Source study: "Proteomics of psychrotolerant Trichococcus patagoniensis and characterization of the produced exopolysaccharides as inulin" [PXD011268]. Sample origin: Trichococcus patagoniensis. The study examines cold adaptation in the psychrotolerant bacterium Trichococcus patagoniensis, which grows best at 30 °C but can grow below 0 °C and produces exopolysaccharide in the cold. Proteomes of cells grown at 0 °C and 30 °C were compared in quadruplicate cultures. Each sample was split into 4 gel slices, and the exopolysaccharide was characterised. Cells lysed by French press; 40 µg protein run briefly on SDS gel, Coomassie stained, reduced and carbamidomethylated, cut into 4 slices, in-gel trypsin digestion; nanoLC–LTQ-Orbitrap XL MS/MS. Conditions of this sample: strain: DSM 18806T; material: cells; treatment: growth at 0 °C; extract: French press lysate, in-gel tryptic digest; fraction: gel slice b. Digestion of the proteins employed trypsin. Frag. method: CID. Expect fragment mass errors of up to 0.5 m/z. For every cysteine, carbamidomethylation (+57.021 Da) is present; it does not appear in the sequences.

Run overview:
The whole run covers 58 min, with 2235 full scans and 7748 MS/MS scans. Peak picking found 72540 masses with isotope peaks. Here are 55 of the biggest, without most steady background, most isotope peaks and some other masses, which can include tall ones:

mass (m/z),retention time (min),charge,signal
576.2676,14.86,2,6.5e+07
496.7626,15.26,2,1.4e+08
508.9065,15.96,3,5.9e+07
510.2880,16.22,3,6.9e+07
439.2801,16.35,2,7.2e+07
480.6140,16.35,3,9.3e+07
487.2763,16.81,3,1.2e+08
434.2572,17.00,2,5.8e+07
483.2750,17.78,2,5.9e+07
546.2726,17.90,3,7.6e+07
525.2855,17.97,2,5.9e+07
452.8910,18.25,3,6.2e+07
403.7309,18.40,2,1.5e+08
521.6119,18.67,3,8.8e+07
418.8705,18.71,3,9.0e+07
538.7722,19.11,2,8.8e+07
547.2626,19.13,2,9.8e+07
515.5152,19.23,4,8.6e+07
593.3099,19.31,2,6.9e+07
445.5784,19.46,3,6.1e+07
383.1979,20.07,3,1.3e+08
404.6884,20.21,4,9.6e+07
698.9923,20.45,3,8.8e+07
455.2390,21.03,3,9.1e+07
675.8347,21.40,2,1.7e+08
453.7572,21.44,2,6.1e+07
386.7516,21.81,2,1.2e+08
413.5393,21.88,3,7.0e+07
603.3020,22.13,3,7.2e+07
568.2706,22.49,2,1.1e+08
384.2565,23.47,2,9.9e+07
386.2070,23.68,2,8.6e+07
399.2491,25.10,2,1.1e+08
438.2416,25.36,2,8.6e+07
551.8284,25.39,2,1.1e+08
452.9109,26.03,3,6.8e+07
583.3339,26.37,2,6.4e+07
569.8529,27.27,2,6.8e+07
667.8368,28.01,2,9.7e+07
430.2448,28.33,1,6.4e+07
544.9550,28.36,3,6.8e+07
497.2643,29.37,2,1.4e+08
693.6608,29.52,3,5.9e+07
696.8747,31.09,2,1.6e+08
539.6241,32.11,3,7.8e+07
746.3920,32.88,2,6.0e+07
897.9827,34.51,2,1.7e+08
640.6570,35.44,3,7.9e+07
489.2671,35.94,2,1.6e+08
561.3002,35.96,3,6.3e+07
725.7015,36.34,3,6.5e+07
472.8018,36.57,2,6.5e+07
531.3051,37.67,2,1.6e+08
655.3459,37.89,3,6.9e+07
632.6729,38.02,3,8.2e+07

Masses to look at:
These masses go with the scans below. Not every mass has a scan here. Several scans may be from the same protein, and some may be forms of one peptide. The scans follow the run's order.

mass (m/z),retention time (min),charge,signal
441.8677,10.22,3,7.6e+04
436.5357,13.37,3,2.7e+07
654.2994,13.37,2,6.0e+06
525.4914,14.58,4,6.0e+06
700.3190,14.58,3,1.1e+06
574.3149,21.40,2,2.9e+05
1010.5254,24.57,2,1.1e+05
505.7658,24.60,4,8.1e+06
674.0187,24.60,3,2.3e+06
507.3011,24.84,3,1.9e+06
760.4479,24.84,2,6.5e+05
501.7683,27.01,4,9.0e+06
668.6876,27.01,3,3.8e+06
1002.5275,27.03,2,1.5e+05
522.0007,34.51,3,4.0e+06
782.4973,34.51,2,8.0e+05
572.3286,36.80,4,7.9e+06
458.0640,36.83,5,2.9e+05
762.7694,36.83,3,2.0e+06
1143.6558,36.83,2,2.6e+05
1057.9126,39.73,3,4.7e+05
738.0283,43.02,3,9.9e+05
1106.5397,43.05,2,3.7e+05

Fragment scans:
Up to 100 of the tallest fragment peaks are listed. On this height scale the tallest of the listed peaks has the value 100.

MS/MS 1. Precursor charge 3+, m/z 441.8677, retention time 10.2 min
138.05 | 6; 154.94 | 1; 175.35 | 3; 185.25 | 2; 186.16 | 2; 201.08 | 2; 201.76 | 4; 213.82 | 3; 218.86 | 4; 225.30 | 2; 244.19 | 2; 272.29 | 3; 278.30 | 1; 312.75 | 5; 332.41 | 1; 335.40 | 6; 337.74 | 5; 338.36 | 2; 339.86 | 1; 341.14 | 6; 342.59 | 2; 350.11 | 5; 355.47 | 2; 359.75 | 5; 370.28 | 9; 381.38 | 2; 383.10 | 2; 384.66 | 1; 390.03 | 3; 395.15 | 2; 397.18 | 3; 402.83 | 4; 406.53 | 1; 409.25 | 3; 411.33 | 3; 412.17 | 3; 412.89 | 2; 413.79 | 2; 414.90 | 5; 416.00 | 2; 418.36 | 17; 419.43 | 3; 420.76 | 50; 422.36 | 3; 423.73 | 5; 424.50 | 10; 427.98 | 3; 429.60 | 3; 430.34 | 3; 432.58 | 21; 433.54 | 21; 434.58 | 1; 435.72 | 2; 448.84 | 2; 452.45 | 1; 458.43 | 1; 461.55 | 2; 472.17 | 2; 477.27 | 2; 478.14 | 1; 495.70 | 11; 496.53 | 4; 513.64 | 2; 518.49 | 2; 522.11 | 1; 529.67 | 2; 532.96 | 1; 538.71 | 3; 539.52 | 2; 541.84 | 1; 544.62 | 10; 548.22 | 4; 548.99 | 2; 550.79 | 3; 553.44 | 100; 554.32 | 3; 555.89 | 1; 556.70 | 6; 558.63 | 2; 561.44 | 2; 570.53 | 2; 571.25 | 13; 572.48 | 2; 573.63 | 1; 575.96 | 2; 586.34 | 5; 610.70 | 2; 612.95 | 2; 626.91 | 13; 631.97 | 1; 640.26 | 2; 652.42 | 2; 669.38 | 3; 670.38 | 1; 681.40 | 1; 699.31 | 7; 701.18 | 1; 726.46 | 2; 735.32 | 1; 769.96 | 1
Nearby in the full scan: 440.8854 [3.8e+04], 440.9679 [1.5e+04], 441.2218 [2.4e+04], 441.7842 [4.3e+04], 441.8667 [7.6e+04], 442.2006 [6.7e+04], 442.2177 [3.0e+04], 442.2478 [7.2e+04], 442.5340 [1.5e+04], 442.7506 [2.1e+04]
Matched peaks: 418.36 [y(10)(3+)], 495.70 [y(8)(2+)], 544.62 [y(9)-H2O(2+) or y(9)-NH3(2+)], 553.44 [y(9)(2+)], 561.44 [y(4)], 626.91 [y(10)(2+)]
Peptide: AM[+15.9949]DSNDLEKER, probability 0.99
Protein: Large ribosomal subunit assembly factor BipA (bipA, A0A2T5IRC9)

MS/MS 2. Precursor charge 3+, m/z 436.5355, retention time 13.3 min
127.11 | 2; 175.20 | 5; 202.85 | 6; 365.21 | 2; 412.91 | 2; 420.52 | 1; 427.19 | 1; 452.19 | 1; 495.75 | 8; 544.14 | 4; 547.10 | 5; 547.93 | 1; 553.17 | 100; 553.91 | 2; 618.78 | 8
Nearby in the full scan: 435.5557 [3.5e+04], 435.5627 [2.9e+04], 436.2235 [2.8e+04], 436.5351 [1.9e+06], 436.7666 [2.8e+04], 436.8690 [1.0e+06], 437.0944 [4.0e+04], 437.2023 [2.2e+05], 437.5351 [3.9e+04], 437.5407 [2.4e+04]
Relative to scan 1, this peptide measures about 16.00 Da lighter. The peaks in common include that scan's y(8)(2+) and y(9)(2+). Moved by the same mass, divided by the ion's charge: that scan's y(10)(2+) to 618.78.
Matched peaks: 365.21 [b(7)-H2O(2+)], 495.75 [y(8)(2+)], 553.17 [y(9)(2+)], 618.78 [y(10)(2+)]
Peptide: AMDSNDLEKER, probability 0.99
Protein: Large ribosomal subunit assembly factor BipA (bipA, A0A2T5IRC9)

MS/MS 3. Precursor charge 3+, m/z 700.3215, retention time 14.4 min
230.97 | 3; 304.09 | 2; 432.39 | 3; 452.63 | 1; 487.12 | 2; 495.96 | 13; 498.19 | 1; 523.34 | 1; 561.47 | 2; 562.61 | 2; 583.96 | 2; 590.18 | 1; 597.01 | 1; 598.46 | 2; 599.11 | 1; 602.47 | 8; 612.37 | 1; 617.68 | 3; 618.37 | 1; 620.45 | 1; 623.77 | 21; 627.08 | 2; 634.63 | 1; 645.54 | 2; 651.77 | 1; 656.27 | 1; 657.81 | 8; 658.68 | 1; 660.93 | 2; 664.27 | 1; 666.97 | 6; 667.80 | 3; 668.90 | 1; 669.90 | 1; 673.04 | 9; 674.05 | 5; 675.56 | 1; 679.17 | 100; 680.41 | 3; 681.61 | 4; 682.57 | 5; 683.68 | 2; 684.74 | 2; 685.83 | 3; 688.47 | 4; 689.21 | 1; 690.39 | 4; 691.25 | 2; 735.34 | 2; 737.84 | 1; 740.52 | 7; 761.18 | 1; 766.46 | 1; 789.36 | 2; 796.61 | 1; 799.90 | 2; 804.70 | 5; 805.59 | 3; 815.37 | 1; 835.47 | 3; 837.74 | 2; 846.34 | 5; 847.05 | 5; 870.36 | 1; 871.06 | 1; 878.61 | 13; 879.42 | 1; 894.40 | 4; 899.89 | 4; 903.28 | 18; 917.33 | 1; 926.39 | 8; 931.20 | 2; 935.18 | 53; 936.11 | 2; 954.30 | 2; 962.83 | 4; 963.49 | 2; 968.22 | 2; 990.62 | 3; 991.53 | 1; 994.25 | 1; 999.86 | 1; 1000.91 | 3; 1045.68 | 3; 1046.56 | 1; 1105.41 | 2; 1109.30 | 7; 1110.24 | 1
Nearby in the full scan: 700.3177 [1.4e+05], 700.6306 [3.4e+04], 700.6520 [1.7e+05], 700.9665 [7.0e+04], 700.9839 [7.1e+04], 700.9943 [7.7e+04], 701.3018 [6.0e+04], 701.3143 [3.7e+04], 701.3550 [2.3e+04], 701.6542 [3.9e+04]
Matched peaks: 230.97 [b(2)], 495.96 [y(8)(2+)], 623.77 [y(15)(3+)], 789.36 [y(6)], 804.70 [y(13)(2+)], 847.05 [b(7)], 878.61 [y(14)(2+)], 903.28 [y(7)], 926.39 [y(15)-NH3(2+) or y(15)-H2O(2+)], 935.18 [y(15)(2+)], 962.83 [b(16)(2+)], 1109.30 [b(9)], 1110.24 [b(9) isotope]
Peptide: TELM[+15.9949]ERAM[+15.9949]DSNDLEKER, probability 0.99
Protein: Large ribosomal subunit assembly factor BipA (bipA, A0A2T5IRC9)

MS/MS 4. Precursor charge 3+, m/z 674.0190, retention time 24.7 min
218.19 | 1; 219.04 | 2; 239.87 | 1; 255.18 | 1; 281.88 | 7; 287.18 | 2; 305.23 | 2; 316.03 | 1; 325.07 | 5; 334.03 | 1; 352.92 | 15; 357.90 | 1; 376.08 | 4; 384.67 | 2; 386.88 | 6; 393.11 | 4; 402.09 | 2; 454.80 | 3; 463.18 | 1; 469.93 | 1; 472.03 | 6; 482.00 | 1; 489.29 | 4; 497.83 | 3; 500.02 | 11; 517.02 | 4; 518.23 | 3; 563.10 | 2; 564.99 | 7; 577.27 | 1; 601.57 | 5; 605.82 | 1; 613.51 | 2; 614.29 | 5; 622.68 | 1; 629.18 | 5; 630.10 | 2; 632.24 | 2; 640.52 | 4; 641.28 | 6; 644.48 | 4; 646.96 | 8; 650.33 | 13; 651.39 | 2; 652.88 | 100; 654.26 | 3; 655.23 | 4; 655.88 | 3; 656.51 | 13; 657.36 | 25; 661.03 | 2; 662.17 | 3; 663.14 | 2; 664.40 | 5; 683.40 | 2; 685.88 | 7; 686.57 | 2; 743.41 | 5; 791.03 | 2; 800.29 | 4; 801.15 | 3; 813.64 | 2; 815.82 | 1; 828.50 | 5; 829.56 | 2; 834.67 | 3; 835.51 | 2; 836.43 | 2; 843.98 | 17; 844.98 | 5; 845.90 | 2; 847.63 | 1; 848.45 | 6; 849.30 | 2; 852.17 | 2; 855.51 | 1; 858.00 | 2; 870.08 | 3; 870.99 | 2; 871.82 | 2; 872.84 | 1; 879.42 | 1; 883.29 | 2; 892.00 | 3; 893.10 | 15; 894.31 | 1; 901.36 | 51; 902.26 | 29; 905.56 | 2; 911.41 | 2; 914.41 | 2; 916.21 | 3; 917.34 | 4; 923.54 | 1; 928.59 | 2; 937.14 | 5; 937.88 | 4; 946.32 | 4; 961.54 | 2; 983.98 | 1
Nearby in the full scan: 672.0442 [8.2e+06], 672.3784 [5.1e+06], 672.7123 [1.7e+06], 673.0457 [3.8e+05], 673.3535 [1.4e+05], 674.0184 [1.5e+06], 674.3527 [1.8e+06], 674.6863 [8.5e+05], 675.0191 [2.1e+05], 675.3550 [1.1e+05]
Matched peaks: 564.99 [y(10)(2+)], 650.33 [b(6)], 651.39 [b(6) isotope], 652.88 [b(11)(2+)], 685.88 [y(12)(2+)], 743.41 [y(13)(2+)], 843.98 [y(15)(2+)], 893.10 [b(16)-H2O(2+) or y(16)-NH3(2+)], 901.36 [y(16)(2+)]
Peptide: AM[+15.9949]DSNDLEKERGITILAK, probability 0.99
Protein: Large ribosomal subunit assembly factor BipA (bipA, A0A2T5IRC9)

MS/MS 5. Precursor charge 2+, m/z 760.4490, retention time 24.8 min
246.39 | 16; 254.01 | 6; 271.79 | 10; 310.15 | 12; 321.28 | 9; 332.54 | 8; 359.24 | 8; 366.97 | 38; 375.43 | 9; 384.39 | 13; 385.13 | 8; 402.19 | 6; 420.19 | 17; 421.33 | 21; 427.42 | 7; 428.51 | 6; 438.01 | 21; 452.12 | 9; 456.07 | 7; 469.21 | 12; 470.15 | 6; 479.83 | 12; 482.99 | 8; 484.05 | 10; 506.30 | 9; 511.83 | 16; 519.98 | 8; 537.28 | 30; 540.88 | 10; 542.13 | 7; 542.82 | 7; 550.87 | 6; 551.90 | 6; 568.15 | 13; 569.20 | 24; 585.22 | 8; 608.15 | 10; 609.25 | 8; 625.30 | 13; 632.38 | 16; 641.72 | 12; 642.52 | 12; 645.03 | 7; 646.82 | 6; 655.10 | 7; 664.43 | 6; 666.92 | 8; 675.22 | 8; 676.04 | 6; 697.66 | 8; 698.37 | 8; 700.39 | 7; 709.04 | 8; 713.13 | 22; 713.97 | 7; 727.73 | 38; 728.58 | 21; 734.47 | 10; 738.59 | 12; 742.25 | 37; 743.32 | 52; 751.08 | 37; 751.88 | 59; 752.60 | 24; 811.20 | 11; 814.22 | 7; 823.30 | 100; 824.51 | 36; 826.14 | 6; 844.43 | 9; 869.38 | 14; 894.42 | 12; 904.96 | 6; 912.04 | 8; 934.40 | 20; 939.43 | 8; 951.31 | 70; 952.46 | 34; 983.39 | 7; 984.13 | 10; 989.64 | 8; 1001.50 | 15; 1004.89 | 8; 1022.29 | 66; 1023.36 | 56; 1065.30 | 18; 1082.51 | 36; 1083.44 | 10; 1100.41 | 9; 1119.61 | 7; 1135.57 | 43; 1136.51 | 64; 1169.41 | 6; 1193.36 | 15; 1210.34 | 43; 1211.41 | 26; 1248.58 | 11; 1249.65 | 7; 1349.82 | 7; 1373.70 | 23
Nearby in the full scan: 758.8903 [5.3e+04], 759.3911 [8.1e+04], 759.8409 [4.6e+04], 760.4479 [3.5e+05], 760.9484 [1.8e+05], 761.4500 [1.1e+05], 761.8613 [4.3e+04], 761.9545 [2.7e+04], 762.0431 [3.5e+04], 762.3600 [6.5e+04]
Matched peaks: 254.01 [b(3)-H2O], 271.79 [b(3)], 310.15 [y(2)], 366.97 [b(4)-H2O], 385.13 [b(4)], 420.19 [y(3)-H2O], 438.01 [y(3)], 511.83 [y(9)(2+)], 537.28 [y(4)], 568.15 [y(10)(2+)], 569.20 [b(6)], 608.15 [y(5)], 675.22 [y(12)(2+)], 751.08 [p-H2O(2+)], 811.20 [b(8)], 823.30 [y(7)], 894.42 [b(9)-H2O], 934.40 [y(8)-NH3], 951.31 [y(8)], 952.46 [y(8) isotope], 983.39 [b(10)], 1022.29 [y(9)], 1082.51 [b(11)], 1083.44 [b(11) isotope], 1135.57 [y(10)], 1210.34 [b(12)], 1211.41 [b(12) isotope], 1248.58 [y(11)], 1249.65 [y(11) isotope], 1349.82 [y(12)], 1373.70 [b(13)]
Peptide: GITILAKNTAVQYK, probability 0.99
Protein: Large ribosomal subunit assembly factor BipA (bipA, A0A2T5IRC9)

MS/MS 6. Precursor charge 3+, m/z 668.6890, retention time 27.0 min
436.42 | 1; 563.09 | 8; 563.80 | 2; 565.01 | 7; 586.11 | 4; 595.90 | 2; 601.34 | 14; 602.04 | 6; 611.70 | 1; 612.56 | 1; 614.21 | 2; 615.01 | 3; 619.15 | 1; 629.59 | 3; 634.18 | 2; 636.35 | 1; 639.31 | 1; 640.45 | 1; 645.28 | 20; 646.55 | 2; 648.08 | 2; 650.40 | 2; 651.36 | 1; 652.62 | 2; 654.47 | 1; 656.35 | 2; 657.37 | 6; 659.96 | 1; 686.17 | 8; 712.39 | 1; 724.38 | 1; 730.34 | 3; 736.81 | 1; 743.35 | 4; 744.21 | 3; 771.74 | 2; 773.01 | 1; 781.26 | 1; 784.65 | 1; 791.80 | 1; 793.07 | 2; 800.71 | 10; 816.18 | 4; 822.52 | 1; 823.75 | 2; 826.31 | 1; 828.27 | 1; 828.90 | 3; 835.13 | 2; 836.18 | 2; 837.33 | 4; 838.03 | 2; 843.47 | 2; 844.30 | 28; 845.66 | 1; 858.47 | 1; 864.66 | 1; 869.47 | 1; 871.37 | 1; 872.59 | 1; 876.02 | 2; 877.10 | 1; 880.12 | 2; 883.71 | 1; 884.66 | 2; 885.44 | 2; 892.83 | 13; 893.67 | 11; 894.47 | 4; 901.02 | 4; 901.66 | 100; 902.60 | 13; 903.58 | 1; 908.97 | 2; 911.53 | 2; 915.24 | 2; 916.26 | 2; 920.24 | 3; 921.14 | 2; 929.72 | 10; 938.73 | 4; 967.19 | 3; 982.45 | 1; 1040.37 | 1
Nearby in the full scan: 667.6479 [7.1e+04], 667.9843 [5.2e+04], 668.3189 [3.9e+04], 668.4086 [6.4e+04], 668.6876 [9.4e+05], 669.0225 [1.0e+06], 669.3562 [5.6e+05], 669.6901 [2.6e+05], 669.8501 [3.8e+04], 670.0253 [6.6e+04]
Relative to scan 4, the neutral mass is about 15.99 Da lighter. Recurring here: scan 4's y(10)(2+), y(12)(2+), y(13)(2+), y(15)(2+) and y(16)(2+).
Matched peaks: 563.09 [y(15)(3+)], 565.01 [y(10)(2+)], 601.34 [y(16)(3+)], 629.59 [y(11)(2+)], 645.28 [b(11)(2+) or y(17)(3+)], 686.17 [y(12)(2+)], 743.35 [y(13)(2+)], 800.71 [y(14)(2+)], 844.30 [y(15)(2+)], 892.83 [y(16)-H2O(2+) or y(16)-NH3(2+)], 901.66 [y(16)(2+)], 929.72 [b(17)(2+)], 967.19 [y(17)(2+)]
Peptide: AMDSNDLEKERGITILAK, probability 0.99
Protein: Large ribosomal subunit assembly factor BipA (bipA, A0A2T5IRC9)

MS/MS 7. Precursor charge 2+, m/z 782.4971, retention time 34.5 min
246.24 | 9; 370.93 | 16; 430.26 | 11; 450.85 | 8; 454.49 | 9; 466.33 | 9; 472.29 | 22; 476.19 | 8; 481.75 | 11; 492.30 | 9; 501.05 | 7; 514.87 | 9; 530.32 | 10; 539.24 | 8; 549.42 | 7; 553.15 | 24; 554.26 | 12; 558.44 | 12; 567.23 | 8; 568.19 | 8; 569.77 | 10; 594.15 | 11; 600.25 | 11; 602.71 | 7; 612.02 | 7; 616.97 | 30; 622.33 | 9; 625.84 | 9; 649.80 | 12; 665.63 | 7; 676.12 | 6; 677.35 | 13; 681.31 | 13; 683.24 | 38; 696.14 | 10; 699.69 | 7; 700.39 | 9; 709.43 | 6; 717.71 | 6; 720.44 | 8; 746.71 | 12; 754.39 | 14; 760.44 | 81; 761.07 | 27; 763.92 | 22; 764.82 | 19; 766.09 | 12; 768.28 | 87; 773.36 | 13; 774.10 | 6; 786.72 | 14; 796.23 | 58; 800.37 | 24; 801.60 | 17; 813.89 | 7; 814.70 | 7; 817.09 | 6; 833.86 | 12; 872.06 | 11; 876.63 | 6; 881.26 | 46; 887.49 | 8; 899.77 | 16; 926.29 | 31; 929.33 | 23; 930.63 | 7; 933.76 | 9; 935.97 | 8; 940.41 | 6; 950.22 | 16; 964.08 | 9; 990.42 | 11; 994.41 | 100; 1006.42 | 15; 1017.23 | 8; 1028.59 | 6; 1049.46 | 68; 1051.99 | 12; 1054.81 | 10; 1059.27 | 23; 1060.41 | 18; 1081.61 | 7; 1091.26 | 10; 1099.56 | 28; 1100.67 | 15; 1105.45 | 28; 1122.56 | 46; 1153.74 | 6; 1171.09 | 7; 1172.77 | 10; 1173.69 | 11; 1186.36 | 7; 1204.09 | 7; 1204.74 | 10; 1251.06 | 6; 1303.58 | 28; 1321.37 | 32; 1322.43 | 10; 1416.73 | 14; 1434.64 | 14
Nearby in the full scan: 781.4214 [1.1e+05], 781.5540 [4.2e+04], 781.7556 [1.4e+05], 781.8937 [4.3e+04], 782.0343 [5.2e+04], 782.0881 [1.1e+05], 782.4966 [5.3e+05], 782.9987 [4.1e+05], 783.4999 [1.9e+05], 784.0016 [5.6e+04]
Matched peaks: 553.15 [b(5)-NH3 or b(10)(2+)], 602.71 [b(11)(2+)], 625.84 [y(11)(2+)], 683.24 [b(6)], 746.71 [y(13)(2+)], 768.28 [y(7)], 773.36 [p-H2O(2+)], 796.23 [b(7)], 881.26 [y(8)], 994.41 [y(9)], 1006.42 [b(9)], 1105.45 [b(10)], 1122.56 [y(10)], 1303.58 [b(12)]
Peptide: ALEQKLIPIVVVNK, probability 0.99
Protein: Large ribosomal subunit assembly factor BipA (bipA, A0A2T5IRC9)

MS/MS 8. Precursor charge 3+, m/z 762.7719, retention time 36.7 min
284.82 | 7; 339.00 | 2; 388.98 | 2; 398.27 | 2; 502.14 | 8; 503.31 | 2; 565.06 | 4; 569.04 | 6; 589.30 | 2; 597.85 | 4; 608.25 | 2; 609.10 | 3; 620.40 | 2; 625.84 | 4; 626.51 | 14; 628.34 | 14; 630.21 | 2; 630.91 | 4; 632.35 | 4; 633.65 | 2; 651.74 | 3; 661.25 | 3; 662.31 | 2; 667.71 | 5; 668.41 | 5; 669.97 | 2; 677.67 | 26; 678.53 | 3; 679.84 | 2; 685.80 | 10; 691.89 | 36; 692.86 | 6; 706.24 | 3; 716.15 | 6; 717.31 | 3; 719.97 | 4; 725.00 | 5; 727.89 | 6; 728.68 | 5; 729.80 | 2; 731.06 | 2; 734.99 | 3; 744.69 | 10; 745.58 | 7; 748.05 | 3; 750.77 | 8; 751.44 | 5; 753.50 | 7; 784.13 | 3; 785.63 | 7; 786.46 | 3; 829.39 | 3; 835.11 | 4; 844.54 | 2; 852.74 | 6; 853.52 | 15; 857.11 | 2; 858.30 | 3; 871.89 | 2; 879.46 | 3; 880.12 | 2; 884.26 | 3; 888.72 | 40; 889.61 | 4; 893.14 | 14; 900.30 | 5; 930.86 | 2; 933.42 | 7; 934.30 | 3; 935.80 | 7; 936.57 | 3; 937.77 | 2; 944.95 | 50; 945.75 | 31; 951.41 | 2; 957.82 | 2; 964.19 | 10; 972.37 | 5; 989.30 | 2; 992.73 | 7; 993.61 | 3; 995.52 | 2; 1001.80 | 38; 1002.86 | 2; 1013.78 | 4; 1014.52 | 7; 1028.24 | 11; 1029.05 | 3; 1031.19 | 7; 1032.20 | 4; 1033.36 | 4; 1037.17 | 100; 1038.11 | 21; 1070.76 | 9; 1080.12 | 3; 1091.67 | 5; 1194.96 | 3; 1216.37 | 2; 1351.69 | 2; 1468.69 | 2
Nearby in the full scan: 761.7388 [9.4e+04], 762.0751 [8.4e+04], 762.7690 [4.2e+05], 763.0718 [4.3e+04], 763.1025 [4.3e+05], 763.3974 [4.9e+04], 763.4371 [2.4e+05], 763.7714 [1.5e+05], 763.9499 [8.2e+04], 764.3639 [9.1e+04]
Matched peaks: 398.27 [b(4)], 502.14 [y(4)], 503.31 [y(4) isotope], 628.34 [b(12)(2+)], 677.67 [y(12)(2+)], 685.80 [y(19)-H2O(3+)], 691.89 [y(19)(3+)], 734.99 [y(13)(2+)], 829.39 [y(7)], 888.72 [y(16)(2+)], 893.14 [b(17)(2+)], 933.42 [b(9)], 934.30 [b(9) isotope], 944.95 [y(17)(2+)], 1001.80 [y(18)(2+)], 1028.24 [y(19)-H2O(2+)], 1037.17 [y(19)(2+)], 1070.76 [b(20)(2+)], 1468.69 [y(13)]
Peptide: NVAIIAHVDHGKTTLVDELLK, probability 0.99
Protein: Large ribosomal subunit assembly factor BipA (bipA, A0A2T5IRC9)

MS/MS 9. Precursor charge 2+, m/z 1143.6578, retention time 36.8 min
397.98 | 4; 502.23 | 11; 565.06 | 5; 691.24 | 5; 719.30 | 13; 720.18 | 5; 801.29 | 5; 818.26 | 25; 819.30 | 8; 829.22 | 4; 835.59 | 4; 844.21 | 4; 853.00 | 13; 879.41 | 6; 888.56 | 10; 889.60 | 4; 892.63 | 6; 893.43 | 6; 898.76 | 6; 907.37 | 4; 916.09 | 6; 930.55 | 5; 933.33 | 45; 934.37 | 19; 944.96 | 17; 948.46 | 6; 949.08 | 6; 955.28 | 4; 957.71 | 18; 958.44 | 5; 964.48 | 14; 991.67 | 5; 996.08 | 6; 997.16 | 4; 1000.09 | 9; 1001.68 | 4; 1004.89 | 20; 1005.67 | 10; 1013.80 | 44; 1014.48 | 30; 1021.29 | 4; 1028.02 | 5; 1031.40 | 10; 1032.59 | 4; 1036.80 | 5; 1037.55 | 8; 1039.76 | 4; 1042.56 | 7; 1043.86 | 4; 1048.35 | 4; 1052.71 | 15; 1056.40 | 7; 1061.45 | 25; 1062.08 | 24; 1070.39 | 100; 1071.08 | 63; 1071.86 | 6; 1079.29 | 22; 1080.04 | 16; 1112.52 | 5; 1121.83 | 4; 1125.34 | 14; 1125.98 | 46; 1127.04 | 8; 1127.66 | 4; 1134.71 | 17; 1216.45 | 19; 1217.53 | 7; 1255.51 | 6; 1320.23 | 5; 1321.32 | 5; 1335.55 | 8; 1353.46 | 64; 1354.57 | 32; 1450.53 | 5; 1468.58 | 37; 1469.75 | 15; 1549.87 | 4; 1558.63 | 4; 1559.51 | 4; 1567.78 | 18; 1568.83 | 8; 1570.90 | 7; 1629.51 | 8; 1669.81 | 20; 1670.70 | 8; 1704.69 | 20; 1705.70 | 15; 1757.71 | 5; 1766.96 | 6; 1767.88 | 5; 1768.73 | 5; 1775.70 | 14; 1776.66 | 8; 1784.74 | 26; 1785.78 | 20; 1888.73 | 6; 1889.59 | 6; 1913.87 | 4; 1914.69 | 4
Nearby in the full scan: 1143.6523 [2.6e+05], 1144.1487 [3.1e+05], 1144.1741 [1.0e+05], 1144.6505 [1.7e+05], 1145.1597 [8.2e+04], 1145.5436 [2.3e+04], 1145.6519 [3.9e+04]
Same neutral mass as scan 8, in a different charge state and at about the same time. The peaks in common include scan 8's b(4), b(9), y(4), y(7), y(13), y(16)(2+) and y(17)(2+).
Matched peaks: 397.98 [b(4)], 502.23 [y(4)], 565.06 [b(6)-NH3], 691.24 [a(7)], 719.30 [b(7)], 720.18 [b(7) isotope], 801.29 [b(8)-NH3], 818.26 [b(8)], 819.30 [b(8) isotope], 829.22 [y(7)], 853.00 [y(15)(2+)], 888.56 [y(16)(2+)], 933.33 [b(9)], 934.37 [b(9) isotope], 944.96 [y(17)(2+)], 1013.80 [b(19)(2+)], 1031.40 [y(9)], 1032.59 [y(9) isotope], 1070.39 [b(10)], 1134.71 [p-H2O(2+)], 1216.45 [y(11)], 1217.53 [y(11) isotope], 1255.51 [b(12)], 1335.55 [y(12)-H2O], 1353.46 [y(12)], 1354.57 [y(12) isotope], 1450.53 [y(13)-H2O], 1468.58 [y(13)], 1469.75 [y(13) isotope], 1567.78 [y(14)], 1568.83 [y(14) isotope], 1669.81 [b(16)], 1670.70 [b(16) isotope], 1704.69 [y(15)], 1705.70 [y(15) isotope], 1757.71 [y(16)-H2O], 1775.70 [y(16)], 1776.66 [y(16) isotope], 1784.74 [b(17)], 1785.78 [b(17) isotope], 1913.87 [b(18)], 1914.69 [b(18) isotope]
Peptide: NVAIIAHVDHGKTTLVDELLK, probability 0.99
Protein: Large ribosomal subunit assembly factor BipA (bipA, A0A2T5IRC9)

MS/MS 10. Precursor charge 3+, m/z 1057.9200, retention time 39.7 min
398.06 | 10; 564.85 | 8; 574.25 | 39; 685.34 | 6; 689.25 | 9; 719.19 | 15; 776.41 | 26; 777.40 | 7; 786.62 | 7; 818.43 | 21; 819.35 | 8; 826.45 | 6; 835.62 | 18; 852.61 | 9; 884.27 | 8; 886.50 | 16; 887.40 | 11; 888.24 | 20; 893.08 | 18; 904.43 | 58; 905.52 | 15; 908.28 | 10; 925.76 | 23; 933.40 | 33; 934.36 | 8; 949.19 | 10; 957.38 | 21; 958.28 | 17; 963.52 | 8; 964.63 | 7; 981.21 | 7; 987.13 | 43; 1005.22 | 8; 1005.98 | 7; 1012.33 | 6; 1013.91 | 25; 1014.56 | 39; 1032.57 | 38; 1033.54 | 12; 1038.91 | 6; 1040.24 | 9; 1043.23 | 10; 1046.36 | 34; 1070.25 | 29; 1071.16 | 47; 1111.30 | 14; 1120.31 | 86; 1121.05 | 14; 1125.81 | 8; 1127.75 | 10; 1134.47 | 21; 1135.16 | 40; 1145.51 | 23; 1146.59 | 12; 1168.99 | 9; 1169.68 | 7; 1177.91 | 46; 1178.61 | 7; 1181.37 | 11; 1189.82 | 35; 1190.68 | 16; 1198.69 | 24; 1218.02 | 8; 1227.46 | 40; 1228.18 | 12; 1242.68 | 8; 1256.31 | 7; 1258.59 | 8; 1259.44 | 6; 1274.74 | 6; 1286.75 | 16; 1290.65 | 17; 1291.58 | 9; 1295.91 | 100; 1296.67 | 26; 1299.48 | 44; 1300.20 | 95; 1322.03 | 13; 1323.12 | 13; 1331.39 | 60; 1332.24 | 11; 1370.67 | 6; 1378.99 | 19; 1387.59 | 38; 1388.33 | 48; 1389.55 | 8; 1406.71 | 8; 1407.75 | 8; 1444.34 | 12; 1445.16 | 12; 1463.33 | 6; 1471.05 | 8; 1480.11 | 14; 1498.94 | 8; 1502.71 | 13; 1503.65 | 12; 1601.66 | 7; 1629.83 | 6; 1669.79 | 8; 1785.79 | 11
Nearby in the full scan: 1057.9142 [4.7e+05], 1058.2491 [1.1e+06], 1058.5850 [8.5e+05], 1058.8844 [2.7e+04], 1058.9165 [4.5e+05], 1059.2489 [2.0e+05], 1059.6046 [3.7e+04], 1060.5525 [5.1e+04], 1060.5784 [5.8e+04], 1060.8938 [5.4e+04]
Against scan 9, the neutral mass is about 885.44 Da heavier. Recurring here: that scan's b(4), b(7), b(8), b(9) and b(16). Moved by the same mass, divided by the ion's charge: that scan's y(4) to 1387.59 (y(12) here), y(15)(2+) to 1295.91 (y(23)(2+) here), y(16)(2+) to 1331.39 (y(24)(2+) here).
Matched peaks: 398.06 [b(4)], 574.25 [y(5)], 689.25 [y(6)], 719.19 [b(7)], 776.41 [y(7)], 777.40 [y(7) isotope], 818.43 [b(8)], 819.35 [b(8) isotope], 826.45 [b(16)-H2O(2+)], 835.62 [b(16)(2+)], 893.08 [b(17)(2+)], 904.43 [y(8)], 905.52 [y(8) isotope], 908.28 [y(16)(2+)], 925.76 [y(25)(3+)], 933.40 [b(9)], 934.36 [b(9) isotope], 957.38 [b(18)(2+) or y(26)-H2O(3+)], 963.52 [y(26)(3+)], 987.13 [y(27)(3+)], 1005.22 [b(19)-H2O(2+)], 1032.57 [y(9)], 1033.54 [y(9) isotope], 1120.31 [y(20)(2+)], 1125.81 [b(21)-H2O(2+)], 1134.47 [b(21)(2+)], 1145.51 [y(10)], 1146.59 [y(10) isotope], 1177.91 [y(21)(2+)], 1189.82 [b(22)-H2O(2+)], 1198.69 [b(22)(2+)], 1227.46 [y(22)(2+)], 1242.68 [b(23)(2+)], 1258.59 [y(11)], 1259.44 [y(11) isotope], 1286.75 [y(23)-H2O(2+)], 1290.65 [b(24)-H2O(2+)], 1295.91 [y(23)(2+)], 1299.48 [b(24)(2+)], 1331.39 [y(24)(2+)], 1370.67 [y(12)-NH3], 1387.59 [y(12)], 1406.71 [b(26)(2+)], 1444.34 [y(26)(2+)], 1480.11 [y(27)(2+)], 1502.71 [y(13)], 1503.65 [y(13) isotope], 1601.66 [y(14)], 1669.79 [b(16)]
Peptide: NVAIIAHVDHGKTTLVDELLKQSDTLNAR, probability 0.99
Protein: Large ribosomal subunit assembly factor BipA (bipA, A0A2T5IRC9)

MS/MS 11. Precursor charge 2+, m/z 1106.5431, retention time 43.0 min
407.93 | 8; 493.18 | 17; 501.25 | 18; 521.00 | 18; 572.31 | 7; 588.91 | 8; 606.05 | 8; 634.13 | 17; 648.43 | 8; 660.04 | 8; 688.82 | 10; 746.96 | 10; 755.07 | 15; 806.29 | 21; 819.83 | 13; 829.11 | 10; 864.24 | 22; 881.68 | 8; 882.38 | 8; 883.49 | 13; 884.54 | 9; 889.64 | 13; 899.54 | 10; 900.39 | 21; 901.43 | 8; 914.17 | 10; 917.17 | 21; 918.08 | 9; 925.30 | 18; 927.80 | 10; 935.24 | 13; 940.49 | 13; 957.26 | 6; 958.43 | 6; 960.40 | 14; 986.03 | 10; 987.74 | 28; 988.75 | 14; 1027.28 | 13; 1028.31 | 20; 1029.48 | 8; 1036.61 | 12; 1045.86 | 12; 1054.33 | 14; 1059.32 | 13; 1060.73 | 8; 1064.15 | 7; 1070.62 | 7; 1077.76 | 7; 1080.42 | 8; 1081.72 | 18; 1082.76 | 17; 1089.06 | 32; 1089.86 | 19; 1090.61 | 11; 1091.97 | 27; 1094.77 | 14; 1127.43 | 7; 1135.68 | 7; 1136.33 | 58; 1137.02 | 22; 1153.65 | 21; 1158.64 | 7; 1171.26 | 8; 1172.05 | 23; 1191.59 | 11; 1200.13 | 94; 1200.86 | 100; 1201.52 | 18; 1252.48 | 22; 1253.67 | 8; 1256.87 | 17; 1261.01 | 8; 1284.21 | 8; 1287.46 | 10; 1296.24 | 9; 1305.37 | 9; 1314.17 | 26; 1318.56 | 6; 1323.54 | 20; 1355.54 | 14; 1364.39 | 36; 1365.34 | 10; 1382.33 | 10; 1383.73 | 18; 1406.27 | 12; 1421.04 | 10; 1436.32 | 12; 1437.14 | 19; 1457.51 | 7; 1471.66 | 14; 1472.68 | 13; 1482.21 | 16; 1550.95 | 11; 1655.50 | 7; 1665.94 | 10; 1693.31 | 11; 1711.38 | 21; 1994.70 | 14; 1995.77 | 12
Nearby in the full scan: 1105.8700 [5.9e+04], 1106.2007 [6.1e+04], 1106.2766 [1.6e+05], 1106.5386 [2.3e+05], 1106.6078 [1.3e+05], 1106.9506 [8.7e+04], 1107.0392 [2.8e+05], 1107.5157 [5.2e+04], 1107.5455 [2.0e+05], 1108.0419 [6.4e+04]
Matched peaks: 501.25 [y(4)], 648.43 [y(5)], 806.29 [y(7)], 900.39 [a(9)], 935.24 [y(8)], 1080.42 [y(9)-H2O], 1383.73 [y(12)]
Peptide: M[+15.9949]VDGVVLVVDAYEGTM[+15.9949]PQTR, probability 0.90
Protein: Large ribosomal subunit assembly factor BipA (bipA, A0A2T5IRC9)

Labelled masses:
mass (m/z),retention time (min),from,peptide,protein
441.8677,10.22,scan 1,AM[+15.9949]DSNDLEKER,bipA
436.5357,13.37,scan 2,AMDSNDLEKER,bipA
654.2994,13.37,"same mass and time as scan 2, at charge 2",AMDSNDLEKER,bipA
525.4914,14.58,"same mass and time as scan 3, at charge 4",TELM[+15.9949]ERAM[+15.9949]DSNDLEKER,bipA
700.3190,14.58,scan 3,TELM[+15.9949]ERAM[+15.9949]DSNDLEKER,bipA
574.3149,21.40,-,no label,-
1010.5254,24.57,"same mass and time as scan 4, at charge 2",AM[+15.9949]DSNDLEKERGITILAK,bipA
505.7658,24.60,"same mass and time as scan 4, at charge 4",AM[+15.9949]DSNDLEKERGITILAK,bipA
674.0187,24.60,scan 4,AM[+15.9949]DSNDLEKERGITILAK,bipA
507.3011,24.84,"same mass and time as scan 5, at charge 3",GITILAKNTAVQYK,bipA
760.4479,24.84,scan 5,GITILAKNTAVQYK,bipA
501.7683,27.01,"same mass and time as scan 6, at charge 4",AMDSNDLEKERGITILAK,bipA
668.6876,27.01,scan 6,AMDSNDLEKERGITILAK,bipA
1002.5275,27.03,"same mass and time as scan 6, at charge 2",AMDSNDLEKERGITILAK,bipA
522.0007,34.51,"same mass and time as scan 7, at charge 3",ALEQKLIPIVVVNK,bipA
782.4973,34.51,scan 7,ALEQKLIPIVVVNK,bipA
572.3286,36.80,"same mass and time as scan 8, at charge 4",NVAIIAHVDHGKTTLVDELLK,bipA
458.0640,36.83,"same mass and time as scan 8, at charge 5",NVAIIAHVDHGKTTLVDELLK,bipA
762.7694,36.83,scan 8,NVAIIAHVDHGKTTLVDELLK,bipA
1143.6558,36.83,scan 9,NVAIIAHVDHGKTTLVDELLK,bipA
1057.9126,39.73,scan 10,NVAIIAHVDHGKTTLVDELLKQSDTLNAR,bipA
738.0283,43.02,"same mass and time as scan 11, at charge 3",M[+15.9949]VDGVVLVVDAYEGTM[+15.9949]PQTR,bipA
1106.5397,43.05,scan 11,M[+15.9949]VDGVVLVVDAYEGTM[+15.9949]PQTR,bipA

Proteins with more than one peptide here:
- Scans 1, 2, 3, 4, 5, 6, 7, 8, 9, 10 and 11: 8 peptides of Large ribosomal subunit assembly factor BipA (bipA, A0A2T5IRC9). These scans cover residues 9-68, 93-112 and 118-131 of its 612 residues.